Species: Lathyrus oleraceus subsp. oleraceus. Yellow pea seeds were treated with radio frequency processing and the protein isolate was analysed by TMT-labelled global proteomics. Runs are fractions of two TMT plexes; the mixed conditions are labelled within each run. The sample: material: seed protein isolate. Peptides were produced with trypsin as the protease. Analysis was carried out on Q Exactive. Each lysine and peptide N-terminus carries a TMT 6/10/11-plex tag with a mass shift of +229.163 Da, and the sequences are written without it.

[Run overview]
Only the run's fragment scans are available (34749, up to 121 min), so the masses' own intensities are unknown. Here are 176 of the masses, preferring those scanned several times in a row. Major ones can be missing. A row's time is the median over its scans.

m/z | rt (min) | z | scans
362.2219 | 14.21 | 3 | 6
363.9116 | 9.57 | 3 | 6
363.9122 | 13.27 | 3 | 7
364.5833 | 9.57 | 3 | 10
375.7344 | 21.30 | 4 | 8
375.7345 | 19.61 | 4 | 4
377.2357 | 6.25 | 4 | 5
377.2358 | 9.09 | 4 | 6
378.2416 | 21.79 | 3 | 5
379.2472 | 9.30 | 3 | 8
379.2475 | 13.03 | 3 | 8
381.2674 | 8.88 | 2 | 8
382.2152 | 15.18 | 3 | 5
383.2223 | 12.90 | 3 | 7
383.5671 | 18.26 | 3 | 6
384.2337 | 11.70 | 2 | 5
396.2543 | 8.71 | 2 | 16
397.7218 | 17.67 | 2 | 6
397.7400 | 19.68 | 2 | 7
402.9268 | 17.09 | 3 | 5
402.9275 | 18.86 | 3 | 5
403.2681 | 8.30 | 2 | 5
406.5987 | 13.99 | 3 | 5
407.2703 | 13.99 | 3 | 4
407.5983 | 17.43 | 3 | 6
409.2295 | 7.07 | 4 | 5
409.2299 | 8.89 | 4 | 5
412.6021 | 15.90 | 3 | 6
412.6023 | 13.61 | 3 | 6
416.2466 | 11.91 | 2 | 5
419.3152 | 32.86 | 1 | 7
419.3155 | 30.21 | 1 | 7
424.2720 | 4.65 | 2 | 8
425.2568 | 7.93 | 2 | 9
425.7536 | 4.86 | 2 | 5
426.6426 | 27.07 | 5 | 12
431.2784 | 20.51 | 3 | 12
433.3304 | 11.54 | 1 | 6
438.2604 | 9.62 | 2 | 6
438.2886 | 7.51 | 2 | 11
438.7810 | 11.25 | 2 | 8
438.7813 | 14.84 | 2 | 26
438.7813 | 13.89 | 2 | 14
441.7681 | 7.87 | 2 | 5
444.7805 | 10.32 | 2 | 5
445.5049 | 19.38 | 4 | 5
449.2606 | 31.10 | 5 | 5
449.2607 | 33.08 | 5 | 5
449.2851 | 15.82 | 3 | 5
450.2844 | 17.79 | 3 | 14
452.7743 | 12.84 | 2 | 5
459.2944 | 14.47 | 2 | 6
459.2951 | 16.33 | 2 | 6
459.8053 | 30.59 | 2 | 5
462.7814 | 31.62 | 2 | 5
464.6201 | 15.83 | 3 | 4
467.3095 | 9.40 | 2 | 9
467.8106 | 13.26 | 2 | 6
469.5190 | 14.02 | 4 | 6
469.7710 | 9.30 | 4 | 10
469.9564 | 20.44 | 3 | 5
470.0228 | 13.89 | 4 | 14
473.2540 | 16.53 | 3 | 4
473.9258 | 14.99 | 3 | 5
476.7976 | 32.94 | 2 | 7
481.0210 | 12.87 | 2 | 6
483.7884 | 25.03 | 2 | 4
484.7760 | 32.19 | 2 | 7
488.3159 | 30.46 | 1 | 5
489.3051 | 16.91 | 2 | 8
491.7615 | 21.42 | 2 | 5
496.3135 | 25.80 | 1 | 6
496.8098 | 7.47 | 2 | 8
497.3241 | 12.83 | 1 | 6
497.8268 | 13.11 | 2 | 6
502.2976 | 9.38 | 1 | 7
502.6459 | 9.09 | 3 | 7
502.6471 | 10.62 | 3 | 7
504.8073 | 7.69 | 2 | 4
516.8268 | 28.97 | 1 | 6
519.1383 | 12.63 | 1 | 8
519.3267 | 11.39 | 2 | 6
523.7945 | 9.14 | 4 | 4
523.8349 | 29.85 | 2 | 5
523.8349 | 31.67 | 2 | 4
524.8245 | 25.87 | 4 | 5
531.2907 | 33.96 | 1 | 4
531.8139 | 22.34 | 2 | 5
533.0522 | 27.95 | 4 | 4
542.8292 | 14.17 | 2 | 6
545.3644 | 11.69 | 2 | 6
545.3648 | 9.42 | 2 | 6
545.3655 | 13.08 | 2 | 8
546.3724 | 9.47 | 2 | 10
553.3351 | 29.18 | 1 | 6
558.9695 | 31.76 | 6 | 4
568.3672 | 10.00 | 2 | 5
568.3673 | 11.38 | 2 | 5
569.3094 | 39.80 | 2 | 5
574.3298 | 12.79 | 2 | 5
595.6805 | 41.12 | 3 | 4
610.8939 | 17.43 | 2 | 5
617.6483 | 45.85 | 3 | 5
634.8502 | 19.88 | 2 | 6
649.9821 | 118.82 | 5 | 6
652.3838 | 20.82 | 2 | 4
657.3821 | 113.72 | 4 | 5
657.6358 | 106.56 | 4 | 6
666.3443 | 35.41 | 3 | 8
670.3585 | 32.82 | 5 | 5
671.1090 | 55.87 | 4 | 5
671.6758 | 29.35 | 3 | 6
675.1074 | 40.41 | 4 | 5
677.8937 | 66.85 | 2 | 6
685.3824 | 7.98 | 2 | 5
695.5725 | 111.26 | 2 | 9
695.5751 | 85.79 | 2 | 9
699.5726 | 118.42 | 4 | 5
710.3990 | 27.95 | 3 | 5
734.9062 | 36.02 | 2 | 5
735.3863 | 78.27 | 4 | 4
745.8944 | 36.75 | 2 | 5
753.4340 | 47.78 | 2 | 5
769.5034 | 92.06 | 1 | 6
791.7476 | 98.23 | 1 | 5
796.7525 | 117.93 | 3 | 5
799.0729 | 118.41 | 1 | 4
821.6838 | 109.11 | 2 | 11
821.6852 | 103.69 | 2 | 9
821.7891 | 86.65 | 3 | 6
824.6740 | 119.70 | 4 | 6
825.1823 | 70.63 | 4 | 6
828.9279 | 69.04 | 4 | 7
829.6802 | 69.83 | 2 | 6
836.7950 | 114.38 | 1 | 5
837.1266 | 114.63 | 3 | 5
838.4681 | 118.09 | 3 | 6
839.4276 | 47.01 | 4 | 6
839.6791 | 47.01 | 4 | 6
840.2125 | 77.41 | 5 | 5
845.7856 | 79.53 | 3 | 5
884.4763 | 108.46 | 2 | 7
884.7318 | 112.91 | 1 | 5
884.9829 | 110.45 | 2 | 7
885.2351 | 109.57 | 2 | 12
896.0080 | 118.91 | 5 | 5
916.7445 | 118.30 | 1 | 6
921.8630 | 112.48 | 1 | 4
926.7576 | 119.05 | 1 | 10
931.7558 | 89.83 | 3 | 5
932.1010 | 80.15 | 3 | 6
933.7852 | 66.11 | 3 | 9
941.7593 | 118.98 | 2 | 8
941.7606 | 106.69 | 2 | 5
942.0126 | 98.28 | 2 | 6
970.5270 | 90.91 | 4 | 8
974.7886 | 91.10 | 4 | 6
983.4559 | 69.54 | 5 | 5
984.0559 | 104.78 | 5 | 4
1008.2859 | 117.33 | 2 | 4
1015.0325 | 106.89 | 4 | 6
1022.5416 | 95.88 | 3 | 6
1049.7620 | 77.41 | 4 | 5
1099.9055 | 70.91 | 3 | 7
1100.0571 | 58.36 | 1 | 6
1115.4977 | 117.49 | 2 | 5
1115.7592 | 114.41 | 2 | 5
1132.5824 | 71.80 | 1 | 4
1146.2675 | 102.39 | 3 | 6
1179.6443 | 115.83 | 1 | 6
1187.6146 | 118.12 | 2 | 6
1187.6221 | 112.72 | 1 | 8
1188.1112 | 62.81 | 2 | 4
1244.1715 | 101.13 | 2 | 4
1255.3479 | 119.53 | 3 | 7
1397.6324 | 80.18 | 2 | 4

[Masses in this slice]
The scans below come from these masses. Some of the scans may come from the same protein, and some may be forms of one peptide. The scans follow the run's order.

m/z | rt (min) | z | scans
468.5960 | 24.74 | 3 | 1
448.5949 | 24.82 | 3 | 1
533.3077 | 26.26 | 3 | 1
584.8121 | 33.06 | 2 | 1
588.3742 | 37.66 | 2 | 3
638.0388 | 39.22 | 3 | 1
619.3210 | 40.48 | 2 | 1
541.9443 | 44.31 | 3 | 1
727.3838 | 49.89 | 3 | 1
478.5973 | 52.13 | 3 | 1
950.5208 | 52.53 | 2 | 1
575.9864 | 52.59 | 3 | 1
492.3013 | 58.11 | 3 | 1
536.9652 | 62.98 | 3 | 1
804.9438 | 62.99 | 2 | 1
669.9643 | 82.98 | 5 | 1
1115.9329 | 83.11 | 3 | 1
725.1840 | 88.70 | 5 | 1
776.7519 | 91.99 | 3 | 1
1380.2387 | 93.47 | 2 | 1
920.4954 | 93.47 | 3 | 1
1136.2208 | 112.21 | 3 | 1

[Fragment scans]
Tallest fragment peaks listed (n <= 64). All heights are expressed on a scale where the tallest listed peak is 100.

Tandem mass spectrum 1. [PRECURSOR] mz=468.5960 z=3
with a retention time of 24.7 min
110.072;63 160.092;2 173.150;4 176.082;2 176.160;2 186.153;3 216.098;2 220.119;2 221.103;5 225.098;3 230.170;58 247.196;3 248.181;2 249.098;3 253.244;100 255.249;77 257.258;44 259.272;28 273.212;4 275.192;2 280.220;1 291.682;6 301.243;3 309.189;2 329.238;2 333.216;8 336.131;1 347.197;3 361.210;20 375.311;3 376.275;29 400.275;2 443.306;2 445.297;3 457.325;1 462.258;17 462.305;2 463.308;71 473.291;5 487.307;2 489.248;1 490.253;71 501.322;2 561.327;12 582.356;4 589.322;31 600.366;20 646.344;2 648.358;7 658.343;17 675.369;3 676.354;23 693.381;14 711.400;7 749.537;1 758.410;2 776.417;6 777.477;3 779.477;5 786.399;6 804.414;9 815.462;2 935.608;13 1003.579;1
Labelled peaks:
  110.072 immonium H
  216.098 internal SQ
  225.098 internal HS
  230.170 tag ion
  291.682 y3-H2O²⁺
  333.216 a1
  361.210 b1
  376.275 y1
  445.297 y2-H2O
  462.258 a2
  463.308 y2
  490.253 b2
  561.327 a3
  582.356 y3-H2O
  589.322 b3
  600.366 y3
  648.358 a4
  658.343 b4-H2O
  676.354 b4
  711.400 y4-NH3
  776.417 a5
  786.399 b5-H2O
  804.414 b5
  815.462 y5
Leading candidate: MEVSQHSK (99%)

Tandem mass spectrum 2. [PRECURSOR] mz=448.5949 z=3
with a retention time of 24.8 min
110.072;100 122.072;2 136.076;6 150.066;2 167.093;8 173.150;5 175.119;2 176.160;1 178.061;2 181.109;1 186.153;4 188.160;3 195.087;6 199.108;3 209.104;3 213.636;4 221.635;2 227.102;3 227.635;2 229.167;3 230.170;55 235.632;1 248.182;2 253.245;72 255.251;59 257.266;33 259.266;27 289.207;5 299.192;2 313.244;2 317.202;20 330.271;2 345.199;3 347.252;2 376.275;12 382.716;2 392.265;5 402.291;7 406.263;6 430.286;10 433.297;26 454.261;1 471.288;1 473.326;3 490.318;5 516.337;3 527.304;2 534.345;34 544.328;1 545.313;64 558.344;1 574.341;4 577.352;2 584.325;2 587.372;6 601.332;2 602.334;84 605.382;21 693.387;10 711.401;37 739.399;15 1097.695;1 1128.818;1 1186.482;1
Labelled peaks:
  110.072 immonium H
  167.093 internal GH-CO
  181.109 internal HA-CO
  195.087 internal GH
  209.104 internal HA
  230.170 tag ion
  289.207 a1
  317.202 b1
  376.275 y1
  402.291 a2
  430.286 b2
  433.297 y2
  516.337 y3-H2O
  527.304 b3-H2O
  534.345 y3
  545.313 b3
  574.341 a4
  584.325 b4-H2O
  587.372 y4-H2O
  602.334 b4
  605.382 y4
  711.401 a5
  739.399 b5
Leading candidate: SIDGHATGK (99%)

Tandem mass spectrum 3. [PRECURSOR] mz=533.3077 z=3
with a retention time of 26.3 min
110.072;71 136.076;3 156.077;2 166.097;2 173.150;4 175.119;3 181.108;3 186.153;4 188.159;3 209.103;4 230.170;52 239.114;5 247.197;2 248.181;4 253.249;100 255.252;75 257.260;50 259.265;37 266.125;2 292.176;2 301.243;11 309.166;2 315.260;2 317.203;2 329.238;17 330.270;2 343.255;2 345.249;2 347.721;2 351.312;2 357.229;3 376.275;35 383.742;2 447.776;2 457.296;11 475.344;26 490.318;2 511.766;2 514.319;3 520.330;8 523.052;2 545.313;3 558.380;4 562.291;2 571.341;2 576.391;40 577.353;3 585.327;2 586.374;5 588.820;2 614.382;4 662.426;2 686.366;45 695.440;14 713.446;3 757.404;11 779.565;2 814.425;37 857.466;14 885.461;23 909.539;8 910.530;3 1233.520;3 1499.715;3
Labelled peaks:
  110.072 immonium H
  181.108 internal AH-CO
  209.103 internal AH
  230.170 tag ion
  239.114 internal HT
  266.125 internal GAH
  301.243 a1
  329.238 b1
  357.229 y4²⁺
  376.275 y1
  383.742 y5-H2O²⁺
  447.776 y7-H2O²⁺
  457.296 b2
  475.344 y2
  511.766 b9²⁺
  514.319 b3
  558.380 y3-H2O
  562.291 b10²⁺
  571.341 b4
  576.391 y3
  686.366 b5
  695.440 y4-H2O
  713.446 y4
  757.404 b6
  814.425 b7
  857.466 a8
  885.461 b8
Leading candidate: VQGGDAGAHTVK (99%)

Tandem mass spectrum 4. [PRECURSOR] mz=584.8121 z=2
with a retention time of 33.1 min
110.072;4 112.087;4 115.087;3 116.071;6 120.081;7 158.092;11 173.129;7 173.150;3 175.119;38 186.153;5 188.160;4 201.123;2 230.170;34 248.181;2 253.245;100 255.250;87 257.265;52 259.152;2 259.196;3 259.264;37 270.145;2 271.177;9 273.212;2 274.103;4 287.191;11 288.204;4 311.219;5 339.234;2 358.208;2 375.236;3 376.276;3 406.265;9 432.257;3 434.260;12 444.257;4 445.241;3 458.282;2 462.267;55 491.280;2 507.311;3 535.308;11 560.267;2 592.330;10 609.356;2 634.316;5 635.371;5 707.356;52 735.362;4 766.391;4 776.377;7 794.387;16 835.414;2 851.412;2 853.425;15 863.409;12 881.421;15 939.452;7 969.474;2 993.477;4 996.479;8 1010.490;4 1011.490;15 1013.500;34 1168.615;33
Labelled peaks:
  112.087 immonium R-NH3
  120.081 immonium F
  158.092 y1-NH3
  175.119 y1
  230.170 tag ion
  259.196 a1
  271.177 y2-NH3
  274.103 internal TGD
  287.191 b1
  288.204 y2
  358.208 y3-NH3
  375.236 y3
  406.265 a2
  434.260 b2
  444.257 y4-H2O
  445.241 y4-NH3
  462.267 y4
  507.311 a3
  535.308 b3
  560.267 y5-NH3
  592.330 b4
  634.316 y6
  707.356 b5
  735.362 y7
  766.391 a6
  776.377 b6-H2O
  794.387 b6
  853.425 a7
  863.409 b7-H2O
  881.421 b7
  1168.615 precursor
Leading candidate: GFTGDSSIR (99%)

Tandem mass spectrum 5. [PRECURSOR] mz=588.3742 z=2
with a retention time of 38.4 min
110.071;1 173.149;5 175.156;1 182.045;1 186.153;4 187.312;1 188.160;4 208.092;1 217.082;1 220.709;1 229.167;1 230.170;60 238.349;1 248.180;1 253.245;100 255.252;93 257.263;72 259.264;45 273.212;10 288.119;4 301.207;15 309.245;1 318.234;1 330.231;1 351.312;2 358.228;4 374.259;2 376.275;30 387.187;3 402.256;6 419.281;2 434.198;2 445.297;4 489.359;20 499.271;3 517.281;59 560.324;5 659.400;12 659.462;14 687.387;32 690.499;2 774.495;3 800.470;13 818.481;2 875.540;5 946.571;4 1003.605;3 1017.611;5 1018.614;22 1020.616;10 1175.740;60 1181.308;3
Labelled peaks:
  230.170 tag ion
  273.212 a1
  288.119 internal TDA
  301.207 b1
  374.259 a2
  376.275 y1
  387.187 internal TDAV
  402.256 b2
  489.359 y2
  499.271 b3-H2O
  517.281 b3
  659.462 y4
  687.387 b5
  774.495 y5
  800.470 b6
  875.540 y6
  1175.740 precursor
Leading candidate: ATDAVIK (95%)

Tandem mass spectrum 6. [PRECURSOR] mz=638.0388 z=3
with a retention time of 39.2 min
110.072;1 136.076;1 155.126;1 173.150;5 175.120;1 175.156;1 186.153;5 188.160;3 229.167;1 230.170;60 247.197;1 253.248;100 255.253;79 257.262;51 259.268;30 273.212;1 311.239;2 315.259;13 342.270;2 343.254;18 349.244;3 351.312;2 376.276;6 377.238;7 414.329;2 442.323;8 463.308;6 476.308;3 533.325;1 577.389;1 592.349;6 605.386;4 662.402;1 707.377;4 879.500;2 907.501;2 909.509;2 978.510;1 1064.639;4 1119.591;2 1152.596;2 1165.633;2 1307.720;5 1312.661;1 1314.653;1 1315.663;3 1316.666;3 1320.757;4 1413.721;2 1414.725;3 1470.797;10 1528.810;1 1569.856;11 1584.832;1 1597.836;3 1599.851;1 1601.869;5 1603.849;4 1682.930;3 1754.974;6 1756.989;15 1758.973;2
Labelled peaks:
  136.076 immonium Y
  230.170 tag ion
  315.259 a1
  343.254 b1
  376.276 y1
  414.329 a2
  442.323 b2
  463.308 y2
  577.389 a3
  592.349 y3
  605.386 b3
  662.402 b4
  707.377 y4
  1064.639 y5
  1307.720 y8
  1320.757 b8
  1470.797 y9
  1569.856 y10
Leading candidate: IVYGGEKDESK (99%)

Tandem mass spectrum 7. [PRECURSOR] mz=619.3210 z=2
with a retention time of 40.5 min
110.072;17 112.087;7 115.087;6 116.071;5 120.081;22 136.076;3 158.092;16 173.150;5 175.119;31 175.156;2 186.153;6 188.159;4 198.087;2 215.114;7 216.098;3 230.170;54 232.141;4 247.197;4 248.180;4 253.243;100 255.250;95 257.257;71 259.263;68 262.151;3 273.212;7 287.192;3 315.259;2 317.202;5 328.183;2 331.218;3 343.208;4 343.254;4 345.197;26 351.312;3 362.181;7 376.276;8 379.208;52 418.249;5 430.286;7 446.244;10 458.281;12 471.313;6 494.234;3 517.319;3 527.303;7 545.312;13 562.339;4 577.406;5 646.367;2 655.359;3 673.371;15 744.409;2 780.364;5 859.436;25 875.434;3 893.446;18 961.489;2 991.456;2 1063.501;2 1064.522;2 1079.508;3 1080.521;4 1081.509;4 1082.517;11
Labelled peaks:
  112.087 immonium R-NH3
  120.081 immonium F
  158.092 y1-NH3
  175.119 y1
  215.114 y2-NH3
  230.170 tag ion
  232.141 y2
  317.202 a1
  345.197 b1
  362.181 y3-NH3
  379.208 y3
  430.286 a2
  458.281 b2
  494.234 y4
  517.319 a3
  527.303 b3-H2O
  545.312 b3
  655.359 b4-H2O
  673.371 b4
  744.409 b5
  780.364 y7
  859.436 b6
  875.434 y8-H2O
  893.446 y8
Leading candidate: DLSQADFGR (99%)

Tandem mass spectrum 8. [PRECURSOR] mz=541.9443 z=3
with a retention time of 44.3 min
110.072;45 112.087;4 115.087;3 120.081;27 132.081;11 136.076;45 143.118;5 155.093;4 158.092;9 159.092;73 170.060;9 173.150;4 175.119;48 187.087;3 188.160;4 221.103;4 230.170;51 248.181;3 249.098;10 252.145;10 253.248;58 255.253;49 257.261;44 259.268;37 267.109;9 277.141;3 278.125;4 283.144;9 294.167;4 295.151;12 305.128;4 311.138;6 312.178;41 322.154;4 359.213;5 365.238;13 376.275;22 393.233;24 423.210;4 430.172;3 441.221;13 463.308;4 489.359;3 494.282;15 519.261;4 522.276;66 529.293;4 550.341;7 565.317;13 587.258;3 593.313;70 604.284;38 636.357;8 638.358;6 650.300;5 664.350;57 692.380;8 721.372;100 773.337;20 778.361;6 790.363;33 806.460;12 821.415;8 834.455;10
Labelled peaks:
  110.072 immonium H
  112.087 immonium R-NH3
  136.076 immonium Y
  158.092 y1-NH3
  159.092 immonium W
  175.119 y1
  230.170 tag ion
  249.098 internal EH-H2O
  267.109 internal EH
  294.167 y2-H2O
  295.151 y2-NH3
  312.178 y2
  365.238 a1
  393.233 b1
  423.210 y3-H2O
  430.172 internal YEH
  441.221 y3
  494.282 a2
  522.276 b2
  565.317 a3
  587.258 y4-NH3
  593.313 b3
  604.284 y4
  636.357 a4
  664.350 b4
  721.372 b5
  773.337 y5-NH3
  790.363 y5
  806.460 a6
  834.455 b6
Leading candidate: YEAAGIWYEHR (99%)

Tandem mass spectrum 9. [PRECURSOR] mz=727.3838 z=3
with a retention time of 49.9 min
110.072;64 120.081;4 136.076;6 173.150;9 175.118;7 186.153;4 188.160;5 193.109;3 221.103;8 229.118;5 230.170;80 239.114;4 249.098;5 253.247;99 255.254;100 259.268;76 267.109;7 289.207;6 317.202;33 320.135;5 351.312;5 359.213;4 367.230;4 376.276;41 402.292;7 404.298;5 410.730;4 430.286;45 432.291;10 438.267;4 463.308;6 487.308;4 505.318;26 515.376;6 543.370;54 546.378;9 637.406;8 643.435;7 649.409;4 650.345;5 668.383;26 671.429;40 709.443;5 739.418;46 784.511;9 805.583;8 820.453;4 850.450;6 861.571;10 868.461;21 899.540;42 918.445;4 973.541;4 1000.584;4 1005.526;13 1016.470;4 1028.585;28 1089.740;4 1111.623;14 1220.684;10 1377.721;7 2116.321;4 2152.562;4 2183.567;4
Labelled peaks:
  110.072 immonium H
  136.076 immonium Y
  229.118 internal LD
  230.170 tag ion
  239.114 internal HE-CO
  249.098 internal HE-H2O
  267.109 internal HE
  289.207 a1
  317.202 b1
  376.276 y1
  402.292 a2
  430.286 b2
  487.308 y2-H2O
  505.318 y2
  515.376 a3
  543.370 b3
  643.435 a4
  668.383 y3
  671.429 b4
  739.418 y4
  784.511 b5
  850.450 y5-H2O
  868.461 y5
  899.540 b6
  1000.584 a7
  1005.526 y6
  1028.585 b7
  1111.623 b8-CH4SO
  1377.721 b10-CH4SO
Leading candidate: SLIQLDEM(+15.99)HEAYEK (99%)

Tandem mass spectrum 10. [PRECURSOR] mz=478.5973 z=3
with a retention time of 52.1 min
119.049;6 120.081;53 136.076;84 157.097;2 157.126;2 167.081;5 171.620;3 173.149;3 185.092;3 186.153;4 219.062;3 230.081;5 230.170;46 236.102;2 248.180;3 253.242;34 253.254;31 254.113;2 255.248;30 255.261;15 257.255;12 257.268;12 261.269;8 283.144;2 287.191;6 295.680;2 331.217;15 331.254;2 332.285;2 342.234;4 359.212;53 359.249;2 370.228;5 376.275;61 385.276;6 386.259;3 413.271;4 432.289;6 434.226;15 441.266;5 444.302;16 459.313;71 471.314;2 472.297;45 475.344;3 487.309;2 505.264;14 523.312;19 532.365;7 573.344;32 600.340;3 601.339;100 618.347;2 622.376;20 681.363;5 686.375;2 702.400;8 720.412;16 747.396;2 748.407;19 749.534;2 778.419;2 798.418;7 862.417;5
Labelled peaks:
  120.081 immonium F
  136.076 immonium Y
  230.170 tag ion
  331.217 a1
  359.212 b1
  359.249 y1-NH3
  376.275 y1
  444.302 a2
  459.313 y2-CH4SO
  472.297 b2
  523.312 y2
  573.344 a3
  601.339 b3
  622.376 y3-CH4SO
  686.375 y3
  720.412 a4
  748.407 b4
Leading candidate: ELEFYM(+15.99)K (99%)

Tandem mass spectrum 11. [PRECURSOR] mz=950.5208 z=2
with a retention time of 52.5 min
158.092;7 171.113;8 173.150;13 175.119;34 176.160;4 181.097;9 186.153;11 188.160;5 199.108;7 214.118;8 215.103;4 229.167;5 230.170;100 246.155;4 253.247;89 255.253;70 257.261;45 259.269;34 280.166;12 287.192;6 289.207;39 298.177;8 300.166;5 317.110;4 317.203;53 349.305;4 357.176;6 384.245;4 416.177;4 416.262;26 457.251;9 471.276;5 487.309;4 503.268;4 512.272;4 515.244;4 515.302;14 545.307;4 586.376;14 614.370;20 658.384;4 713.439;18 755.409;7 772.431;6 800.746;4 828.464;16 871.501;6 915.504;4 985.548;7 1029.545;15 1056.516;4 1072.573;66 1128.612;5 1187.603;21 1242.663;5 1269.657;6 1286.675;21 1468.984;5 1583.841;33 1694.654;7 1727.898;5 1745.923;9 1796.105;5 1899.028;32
Labelled peaks:
  158.092 y1-NH3
  171.113 internal VA
  175.119 y1
  181.097 internal PT-H2O
  199.108 internal PT
  214.118 internal NV
  215.103 internal VD
  230.170 tag ion
  246.155 y2
  280.166 internal PTV-H2O
  289.207 a1
  298.177 internal PTV
  300.166 y3-NH3
  317.110 internal DSN
  317.203 b1
  357.176 internal NLE
  416.177 internal VDSN
  416.262 y4
  487.309 a3
  512.272 internal PTVVD
  515.302 b3
  545.307 y5
  586.376 a4
  614.370 b4
  658.384 y6
  713.439 b5
  755.409 y7-NH3
  772.431 y7
  828.464 b6
  871.501 y8
  915.504 b7
  985.548 y9
  1029.545 b8
  1072.573 y10
  1128.612 b9
  1187.603 y11
  1242.663 b10
  1269.657 y12-NH3
  1286.675 y12
  1583.841 b13
Leading candidate: SPTVVDSNVNLEVAAR (99%)

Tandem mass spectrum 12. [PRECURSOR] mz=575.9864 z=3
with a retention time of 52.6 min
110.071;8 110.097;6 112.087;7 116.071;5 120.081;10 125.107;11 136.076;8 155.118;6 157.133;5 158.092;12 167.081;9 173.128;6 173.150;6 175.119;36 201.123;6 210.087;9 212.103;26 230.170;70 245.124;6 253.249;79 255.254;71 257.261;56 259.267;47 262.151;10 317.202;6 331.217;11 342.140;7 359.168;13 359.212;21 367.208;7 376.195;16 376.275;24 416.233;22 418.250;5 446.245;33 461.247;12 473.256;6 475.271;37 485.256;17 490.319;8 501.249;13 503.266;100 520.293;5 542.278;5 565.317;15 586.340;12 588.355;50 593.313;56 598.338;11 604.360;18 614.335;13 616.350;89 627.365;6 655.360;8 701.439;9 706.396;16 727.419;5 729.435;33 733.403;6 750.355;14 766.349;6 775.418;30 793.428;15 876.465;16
Labelled peaks:
  120.081 immonium F
  230.170 tag ion
  317.202 b1
  367.208 y4²⁺
  376.275 y1
  418.250 a2
  446.245 b2
  490.319 y2
  565.317 a3
  593.313 b3
  604.360 y3
  706.396 b4
  733.403 y4
  775.418 b5-H2O
  793.428 b5
  876.465 b6-H2O
Leading candidate: SEFLSTVENNK (99%)

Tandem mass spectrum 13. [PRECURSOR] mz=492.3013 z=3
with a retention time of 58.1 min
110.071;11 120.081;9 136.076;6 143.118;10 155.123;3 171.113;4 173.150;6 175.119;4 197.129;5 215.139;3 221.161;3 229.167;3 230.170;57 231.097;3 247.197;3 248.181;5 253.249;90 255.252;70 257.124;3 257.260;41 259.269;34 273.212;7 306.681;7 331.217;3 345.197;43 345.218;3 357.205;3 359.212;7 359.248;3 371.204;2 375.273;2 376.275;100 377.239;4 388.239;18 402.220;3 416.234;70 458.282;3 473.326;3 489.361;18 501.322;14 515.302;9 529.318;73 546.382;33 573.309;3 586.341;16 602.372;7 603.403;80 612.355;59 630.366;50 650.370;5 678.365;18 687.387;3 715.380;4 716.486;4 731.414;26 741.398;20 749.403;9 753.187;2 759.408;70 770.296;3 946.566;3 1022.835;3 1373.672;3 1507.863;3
Labelled peaks:
  143.118 internal IG-CO
  171.113 internal IG
  197.129 internal LT-H2O
  215.139 internal LT
  230.170 tag ion
  231.097 internal TE
  345.197 b1
  359.248 y1-NH3
  376.275 y1
  388.239 a2
  416.234 b2
  489.361 y2
  501.322 a3
  529.318 b3
  546.382 y3
  602.372 a4
  603.403 y4
  612.355 b4-H2O
  630.366 b4
  716.486 y5
  731.414 a5
  741.398 b5-H2O
  759.408 b5
Leading candidate: DALTEIGGIK (99%)

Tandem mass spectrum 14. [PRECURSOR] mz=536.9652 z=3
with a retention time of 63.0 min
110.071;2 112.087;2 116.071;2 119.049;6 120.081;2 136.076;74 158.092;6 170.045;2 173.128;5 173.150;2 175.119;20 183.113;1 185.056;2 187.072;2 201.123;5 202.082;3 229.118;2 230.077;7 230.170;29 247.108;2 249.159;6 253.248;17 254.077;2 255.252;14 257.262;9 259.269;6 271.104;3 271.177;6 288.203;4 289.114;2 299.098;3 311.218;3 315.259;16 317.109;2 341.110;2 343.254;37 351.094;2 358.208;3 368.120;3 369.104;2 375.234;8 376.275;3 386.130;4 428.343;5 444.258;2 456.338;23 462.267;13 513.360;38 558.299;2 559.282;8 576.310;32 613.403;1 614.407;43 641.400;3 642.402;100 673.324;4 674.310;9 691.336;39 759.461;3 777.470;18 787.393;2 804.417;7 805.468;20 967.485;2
Labelled peaks:
  112.087 immonium R-NH3
  136.076 immonium Y
  158.092 y1-NH3
  173.128 internal SI-CO
  175.119 y1
  183.113 internal SI-H2O
  187.072 internal GE
  201.123 internal SI
  202.082 internal NS
  229.118 internal LD
  230.077 internal DN
  230.170 tag ion
  271.104 internal NSS-H2O
  271.177 y2-NH3
  288.203 y2
  289.114 internal NSS
  299.098 internal DNS-H2O
  315.259 a1
  317.109 internal DNS
  343.254 b1
  358.208 y3-NH3
  375.234 y3
  428.343 a2
  444.258 y4-H2O
  456.338 b2
  462.267 y4
  513.360 b3
  558.299 y5-H2O
  559.282 y5-NH3
  576.310 y5
  614.407 a4
  642.402 b4
  673.324 y6-H2O
  674.310 y6-NH3
  691.336 y6
  777.470 a5
  787.393 y7-NH3
  804.417 y7
  805.468 b5
  967.485 y8
Leading candidate: LLGEYLDNSSIR (99%)

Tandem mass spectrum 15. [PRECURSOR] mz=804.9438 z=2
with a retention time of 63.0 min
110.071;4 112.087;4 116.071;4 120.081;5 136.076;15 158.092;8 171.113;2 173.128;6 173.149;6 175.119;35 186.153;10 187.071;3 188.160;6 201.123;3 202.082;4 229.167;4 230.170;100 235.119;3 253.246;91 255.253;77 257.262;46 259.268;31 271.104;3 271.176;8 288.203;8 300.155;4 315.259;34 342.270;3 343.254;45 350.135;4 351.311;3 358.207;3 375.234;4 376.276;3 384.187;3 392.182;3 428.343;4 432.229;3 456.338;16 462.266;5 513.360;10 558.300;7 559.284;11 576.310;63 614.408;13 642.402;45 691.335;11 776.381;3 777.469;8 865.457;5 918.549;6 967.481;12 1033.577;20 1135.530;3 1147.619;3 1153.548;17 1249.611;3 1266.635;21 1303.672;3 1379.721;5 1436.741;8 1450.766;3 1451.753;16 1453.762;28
The same neutral mass as scan 14, at another charge and at about the same time. The peaks in common include scan 14's b4, y1, y2, y3, y4, y5, y6 and y8.
Labelled peaks:
  112.087 immonium R-NH3
  136.076 immonium Y
  158.092 y1-NH3
  171.113 internal LG
  173.128 internal SI-CO
  175.119 y1
  187.071 internal GE
  201.123 internal SI
  202.082 internal NS
  230.170 tag ion
  271.176 y2-NH3
  288.203 y2
  300.155 internal LGE
  315.259 a1
  343.254 b1
  350.135 internal GEY
  358.207 y3-NH3
  375.234 y3
  392.182 internal YLD
  428.343 a2
  456.338 b2
  462.266 y4
  513.360 b3
  558.300 y5-H2O
  559.284 y5-NH3
  576.310 y5
  614.408 a4
  642.402 b4
  691.335 y6
  918.549 b6
  967.481 y8
  1033.577 b7
  1135.530 y10-H2O
  1147.619 b8
  1153.548 y10
  1249.611 y11-NH3
  1266.635 y11
  1303.672 b10-H2O
Leading candidate: LLGEYLDNSSIR (99%)

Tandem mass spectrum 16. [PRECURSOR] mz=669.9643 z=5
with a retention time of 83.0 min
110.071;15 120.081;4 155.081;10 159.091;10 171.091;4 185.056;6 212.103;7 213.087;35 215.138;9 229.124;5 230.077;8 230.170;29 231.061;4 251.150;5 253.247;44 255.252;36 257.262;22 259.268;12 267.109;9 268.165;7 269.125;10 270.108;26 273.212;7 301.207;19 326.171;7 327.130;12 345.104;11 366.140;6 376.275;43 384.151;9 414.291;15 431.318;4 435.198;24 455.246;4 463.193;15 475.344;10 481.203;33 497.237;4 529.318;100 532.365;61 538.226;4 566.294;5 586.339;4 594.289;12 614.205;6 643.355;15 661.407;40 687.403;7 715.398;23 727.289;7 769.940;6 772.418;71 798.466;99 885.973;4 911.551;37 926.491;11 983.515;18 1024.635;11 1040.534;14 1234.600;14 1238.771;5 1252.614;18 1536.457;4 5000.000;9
Labelled peaks:
  110.071 immonium H
  155.081 internal GP
  159.091 immonium W
  212.103 internal GPG
  213.087 internal PD
  215.138 internal TL
  230.077 internal DGG
  230.170 tag ion
  231.061 internal DD
  251.150 internal IH
  267.109 internal HE
  269.125 internal GPGG
  270.108 internal GPD
  273.212 a1
  301.207 b1
  326.171 internal PDL
  327.130 internal GGPD
  345.104 internal DDGG
  376.275 y1
  414.291 b2
  475.344 y2
  481.203 internal PGGGPD
  529.318 b3
  532.365 y3
  661.407 y4
  687.403 a4
  715.398 b4
  769.940 y13²⁺
  772.418 b5
  798.466 y5
  911.551 y6
  926.491 b7
  983.515 b8
  1024.635 y7
  1040.534 b9
  1234.600 b11-H2O
  1238.771 y9
  1252.614 b11
Leading candidate: ALDWGPGGGPDLIVDDGGDATLLIHEGVK (99%)

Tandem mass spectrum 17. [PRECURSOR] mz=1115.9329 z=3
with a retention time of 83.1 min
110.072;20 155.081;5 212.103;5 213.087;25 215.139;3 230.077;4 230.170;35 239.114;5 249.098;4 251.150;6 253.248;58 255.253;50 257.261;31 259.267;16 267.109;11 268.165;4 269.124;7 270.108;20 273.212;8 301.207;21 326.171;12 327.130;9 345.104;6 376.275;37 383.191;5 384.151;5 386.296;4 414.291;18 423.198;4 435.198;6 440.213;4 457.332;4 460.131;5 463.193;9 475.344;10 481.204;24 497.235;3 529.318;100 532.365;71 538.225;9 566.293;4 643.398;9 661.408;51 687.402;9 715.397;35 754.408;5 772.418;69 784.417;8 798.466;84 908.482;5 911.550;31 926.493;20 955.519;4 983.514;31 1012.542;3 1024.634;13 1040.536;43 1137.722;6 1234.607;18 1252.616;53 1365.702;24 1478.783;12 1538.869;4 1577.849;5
The same neutral mass as scan 16, in a different charge state and at about the same time. The peaks in common include that scan's b11, y1, y2, y3, y4, y5, y6 and y7.
Labelled peaks:
  110.072 immonium H
  155.081 internal GP
  212.103 internal GPG
  213.087 internal PD
  215.139 internal TL
  230.077 internal DGG
  230.170 tag ion
  239.114 internal HE-CO
  249.098 internal HE-H2O
  251.150 internal IH
  267.109 internal HE
  269.124 internal GPGG
  270.108 internal GPD
  273.212 a1
  301.207 b1
  326.171 internal PDL
  327.130 internal GGPD
  345.104 internal DDGG
  376.275 y1
  383.191 internal GPDL
  386.296 a2
  414.291 b2
  423.198 internal HEGV
  457.332 y2-H2O
  475.344 y2
  481.204 internal PGGGPD
  529.318 b3
  532.365 y3
  643.398 y4-H2O
  661.408 y4
  687.402 a4
  715.397 b4
  754.408 b5-H2O
  772.418 b5
  798.466 y5
  908.482 b7-H2O
  911.550 y6
  926.493 b7
  955.519 a8
  983.514 b8
  1012.542 a9
  1024.634 y7
  1040.536 b9
  1137.722 y8
  1234.607 b11-H2O
  1252.616 b11
  1365.702 b12
  1478.783 b13
  1538.869 y13
  1577.849 b14
Leading candidate: ALDWGPGGGPDLIVDDGGDATLLIHEGVK (99%)

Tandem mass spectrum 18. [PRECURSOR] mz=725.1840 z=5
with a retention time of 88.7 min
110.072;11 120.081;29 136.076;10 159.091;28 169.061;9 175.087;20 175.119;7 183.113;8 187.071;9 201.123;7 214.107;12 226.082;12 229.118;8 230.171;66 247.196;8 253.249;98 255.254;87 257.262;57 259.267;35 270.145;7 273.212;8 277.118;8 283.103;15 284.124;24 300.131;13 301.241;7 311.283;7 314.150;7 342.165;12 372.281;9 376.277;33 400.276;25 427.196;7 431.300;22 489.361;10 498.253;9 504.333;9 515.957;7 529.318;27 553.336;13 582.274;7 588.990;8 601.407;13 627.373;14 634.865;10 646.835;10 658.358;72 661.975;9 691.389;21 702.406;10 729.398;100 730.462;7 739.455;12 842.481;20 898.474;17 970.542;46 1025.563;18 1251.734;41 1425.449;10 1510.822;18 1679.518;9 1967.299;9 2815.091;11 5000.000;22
Labelled peaks: no assignments
Leading candidate: unassigned

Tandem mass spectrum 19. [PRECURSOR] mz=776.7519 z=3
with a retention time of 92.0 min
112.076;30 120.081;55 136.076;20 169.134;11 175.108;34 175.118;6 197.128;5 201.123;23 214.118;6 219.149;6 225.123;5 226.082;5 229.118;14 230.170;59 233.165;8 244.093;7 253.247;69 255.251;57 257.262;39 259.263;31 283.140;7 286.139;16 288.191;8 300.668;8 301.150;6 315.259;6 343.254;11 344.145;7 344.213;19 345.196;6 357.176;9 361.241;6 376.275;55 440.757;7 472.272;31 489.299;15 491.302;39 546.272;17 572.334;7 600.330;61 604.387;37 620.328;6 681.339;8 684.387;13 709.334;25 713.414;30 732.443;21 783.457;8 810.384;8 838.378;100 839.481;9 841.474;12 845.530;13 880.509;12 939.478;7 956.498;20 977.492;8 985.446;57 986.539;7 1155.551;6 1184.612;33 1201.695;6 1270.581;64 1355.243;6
Labelled peaks:
  120.081 immonium F
  136.076 immonium Y
  230.170 tag ion
  286.139 internal LGD
  345.196 b1
  357.176 internal QLD
  376.275 y1
  491.302 y2
  546.272 b4
  604.387 y3
  681.339 a5
  709.334 b5
  732.443 y4
  810.384 a6
  838.378 b6
  845.530 y5
  985.446 b7
  1155.551 b9
  1270.581 b10
Leading candidate: DGSGYEFLGDIVLQLDK via the M+1 peak (90%)

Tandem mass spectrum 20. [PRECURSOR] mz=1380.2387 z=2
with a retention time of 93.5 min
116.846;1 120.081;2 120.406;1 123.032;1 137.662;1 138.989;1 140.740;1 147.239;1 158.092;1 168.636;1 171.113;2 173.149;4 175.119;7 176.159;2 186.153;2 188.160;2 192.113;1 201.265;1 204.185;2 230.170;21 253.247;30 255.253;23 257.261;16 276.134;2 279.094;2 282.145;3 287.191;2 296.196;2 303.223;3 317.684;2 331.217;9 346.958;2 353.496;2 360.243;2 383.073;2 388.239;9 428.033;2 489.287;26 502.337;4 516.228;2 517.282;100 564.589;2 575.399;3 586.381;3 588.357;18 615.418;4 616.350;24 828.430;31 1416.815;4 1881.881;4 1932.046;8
Labelled peaks:
  120.081 immonium F
  158.092 y1-NH3
  175.119 y1
  230.170 tag ion
  276.134 internal FQ
  303.223 a1
  331.217 b1
  360.243 a2
  388.239 b2
  489.287 a3
  502.337 y4
  516.228 internal PTTTD
  517.282 b3
  588.357 a4
  615.418 y5
  616.350 b4
  828.430 b6
  1416.815 y12
  1932.046 y17
Leading candidate: TGEVPDPTTTDNAEFQLVLTIIR (90%)

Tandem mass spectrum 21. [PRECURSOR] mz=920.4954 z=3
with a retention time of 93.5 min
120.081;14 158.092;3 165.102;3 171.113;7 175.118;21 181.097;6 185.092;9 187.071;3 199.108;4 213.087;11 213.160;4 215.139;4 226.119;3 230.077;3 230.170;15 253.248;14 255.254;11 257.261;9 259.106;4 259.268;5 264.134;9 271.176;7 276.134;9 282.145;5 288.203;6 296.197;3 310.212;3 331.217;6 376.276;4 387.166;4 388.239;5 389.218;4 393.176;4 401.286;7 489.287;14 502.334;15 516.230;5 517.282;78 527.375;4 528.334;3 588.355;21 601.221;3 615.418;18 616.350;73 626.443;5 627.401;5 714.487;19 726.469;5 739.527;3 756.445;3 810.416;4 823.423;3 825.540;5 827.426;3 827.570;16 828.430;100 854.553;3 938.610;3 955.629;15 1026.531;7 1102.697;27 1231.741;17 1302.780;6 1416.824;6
The same neutral mass as scan 20, at another charge and at about the same time. The peaks in common include scan 20's b2, b3, b4, b6, y1, y4, y5 and y12.
Labelled peaks:
  120.081 immonium F
  158.092 y1-NH3
  171.113 internal PT-CO
  175.118 y1
  181.097 internal PT-H2O
  185.092 internal PD-CO
  187.071 internal GE
  199.108 internal PT
  213.087 internal PD
  213.160 internal LV
  215.139 internal LT
  230.077 internal DN
  230.170 tag ion
  271.176 y2-NH3
  276.134 internal FQ
  288.203 y2
  331.217 b1
  388.239 b2
  389.218 internal FQL
  401.286 y3
  489.287 a3
  502.334 y4
  516.230 internal PTTTD
  517.282 b3
  588.355 a4
  615.418 y5
  616.350 b4
  714.487 y6
  810.416 b6-H2O
  827.570 y7
  828.430 b6
  938.610 y8-NH3
  955.629 y8
  1026.531 b8
  1102.697 y9
  1231.741 y10
  1302.780 y11
  1416.824 y12
Leading candidate: TGEVPDPTTTDNAEFQLVLTIIR (99%)

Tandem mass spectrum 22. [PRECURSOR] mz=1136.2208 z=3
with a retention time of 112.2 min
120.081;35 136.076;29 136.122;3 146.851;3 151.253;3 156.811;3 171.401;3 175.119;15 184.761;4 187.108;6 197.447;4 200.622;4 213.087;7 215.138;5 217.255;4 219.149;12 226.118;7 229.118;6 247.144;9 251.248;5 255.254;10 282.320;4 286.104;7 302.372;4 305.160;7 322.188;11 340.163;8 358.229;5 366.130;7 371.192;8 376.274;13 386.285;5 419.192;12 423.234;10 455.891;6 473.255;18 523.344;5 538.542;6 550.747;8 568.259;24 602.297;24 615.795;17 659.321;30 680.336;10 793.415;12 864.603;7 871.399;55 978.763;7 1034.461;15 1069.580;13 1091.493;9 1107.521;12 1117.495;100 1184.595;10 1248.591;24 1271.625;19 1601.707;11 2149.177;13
Labelled peaks:
  120.081 immonium F
  136.076 immonium Y
  175.119 y1
  187.108 internal VS
  213.087 internal PD
  215.138 internal TI
  219.149 internal FV-CO
  229.118 internal DL
  247.144 internal FV
  305.160 y2-NH3
  322.188 y2
  358.229 b1
  366.130 internal SDY
  371.192 internal LQE
  419.192 internal FVGD
  423.234 y3
  473.255 b2
  602.297 b3
  659.321 b4
  680.336 y5
  793.415 y6
  871.399 b6
  1034.461 b7
  1117.495 b8-H2O
  1184.595 y9
  1248.591 b9
  1271.625 y10
Leading candidate: QDEGPDYTIFVGDLAADVSDYLLQETFR (99%)

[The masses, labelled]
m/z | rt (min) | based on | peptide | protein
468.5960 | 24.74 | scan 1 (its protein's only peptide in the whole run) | MEVSQHSK | 60S ribosomal protein L37a (A0A9D4YIA8) (rests on one peptide)
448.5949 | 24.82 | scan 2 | SIDGHATGK | Enoyl reductase (ER) domain-containing protein (A0A9D5A093)
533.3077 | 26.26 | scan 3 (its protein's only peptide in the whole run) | VQGGDAGAHTVK | EF-hand domain-containing protein (A0A9D4X2A1) (rests on one peptide)
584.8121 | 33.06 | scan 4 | GFTGDSSIR | Aldehyde dehydrogenase (A0A9D5AFH7)
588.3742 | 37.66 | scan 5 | ATDAVIK | Isocitrate dehydrogenase [NADP] (Q6R6M7)
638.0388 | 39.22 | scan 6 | IVYGGEKDESK | Aldehyde dehydrogenase (A0A9D5AFH7)
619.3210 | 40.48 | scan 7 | DLSQADFGR | Adenosylhomocysteinase (A0A9D4VK01)
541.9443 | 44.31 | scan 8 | YEAAGIWYEHR | Isocitrate dehydrogenase [NADP] (Q6R6M7)
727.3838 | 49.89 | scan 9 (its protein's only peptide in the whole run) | SLIQLDEM(+15.99)HEAYEK | Plant intracellular Ras-group- LRR protein 1 (A0A9D4WV31) (rests on one peptide)
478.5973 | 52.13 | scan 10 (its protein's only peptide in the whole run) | ELEFYM(+15.99)K | 40S ribosomal protein S8 (A0A9D4XLY2) (rests on one peptide)
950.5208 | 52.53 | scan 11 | SPTVVDSNVNLEVAAR | Aldehyde dehydrogenase (A0A9D5AFH7)
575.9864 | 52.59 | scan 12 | SEFLSTVENNK | Puromycin-sensitive aminopeptidase (A0A9D4ZV57)
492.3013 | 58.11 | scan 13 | DALTEIGGIK | Enoyl reductase (ER) domain-containing protein (A0A9D5A093)
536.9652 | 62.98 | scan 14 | LLGEYLDNSSIR | Aldehyde dehydrogenase (A0A9D5AFH7)
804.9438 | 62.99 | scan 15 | LLGEYLDNSSIR | Aldehyde dehydrogenase (A0A9D5AFH7)
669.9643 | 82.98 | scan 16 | ALDWGPGGGPDLIVDDGGDATLLIHEGVK | Adenosylhomocysteinase (A0A9D4VK01)
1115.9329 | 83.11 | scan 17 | ALDWGPGGGPDLIVDDGGDATLLIHEGVK | Adenosylhomocysteinase (A0A9D4VK01)
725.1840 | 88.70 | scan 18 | not assigned | -
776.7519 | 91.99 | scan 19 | DGSGYEFLGDIVLQLDK via the M+1 peak | Puromycin-sensitive aminopeptidase (A0A9D4ZV57)
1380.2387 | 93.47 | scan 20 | TGEVPDPTTTDNAEFQLVLTIIR | Adenosylhomocysteinase (A0A9D4VK01)
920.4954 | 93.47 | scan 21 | TGEVPDPTTTDNAEFQLVLTIIR | Adenosylhomocysteinase (A0A9D4VK01)
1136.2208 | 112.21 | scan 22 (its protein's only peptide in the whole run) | QDEGPDYTIFVGDLAADVSDYLLQETFR | Polyadenylate-binding protein rbp45 (A0A9D5BPB5) (rests on one peptide)

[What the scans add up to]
- Scans 2 and 13: 2 peptides of Enoyl reductase (ER) domain-containing protein (KIW84_074707, A0A9D5A093). These scans cover residues 141-150 and 317-325 of its 330 residues.
- Scans 4, 6, 11, 14 and 15: 4 peptides of Aldehyde dehydrogenase (KIW84_052623, A0A9D5AFH7). These scans cover residues 157-168, 219-234, 312-322 and 441-449 of its 480 residues.
- Scans 5 and 8: 2 peptides of Isocitrate dehydrogenase [NADP] (Q6R6M7). These scans cover residues 143-149 and 241-251 of its 412 residues.
- Scans 7, 16, 17, 20 and 21: 3 peptides of Adenosylhomocysteinase (KIW84_071912, A0A9D4VK01). These scans cover residues 18-26, 124-152 and 160-182 of its 245 residues.
- Scans 12 and 19: 2 peptides of Puromycin-sensitive aminopeptidase (KIW84_070865, A0A9D4ZV57). These scans cover residues 764-774 and 911-927 of its 981 residues.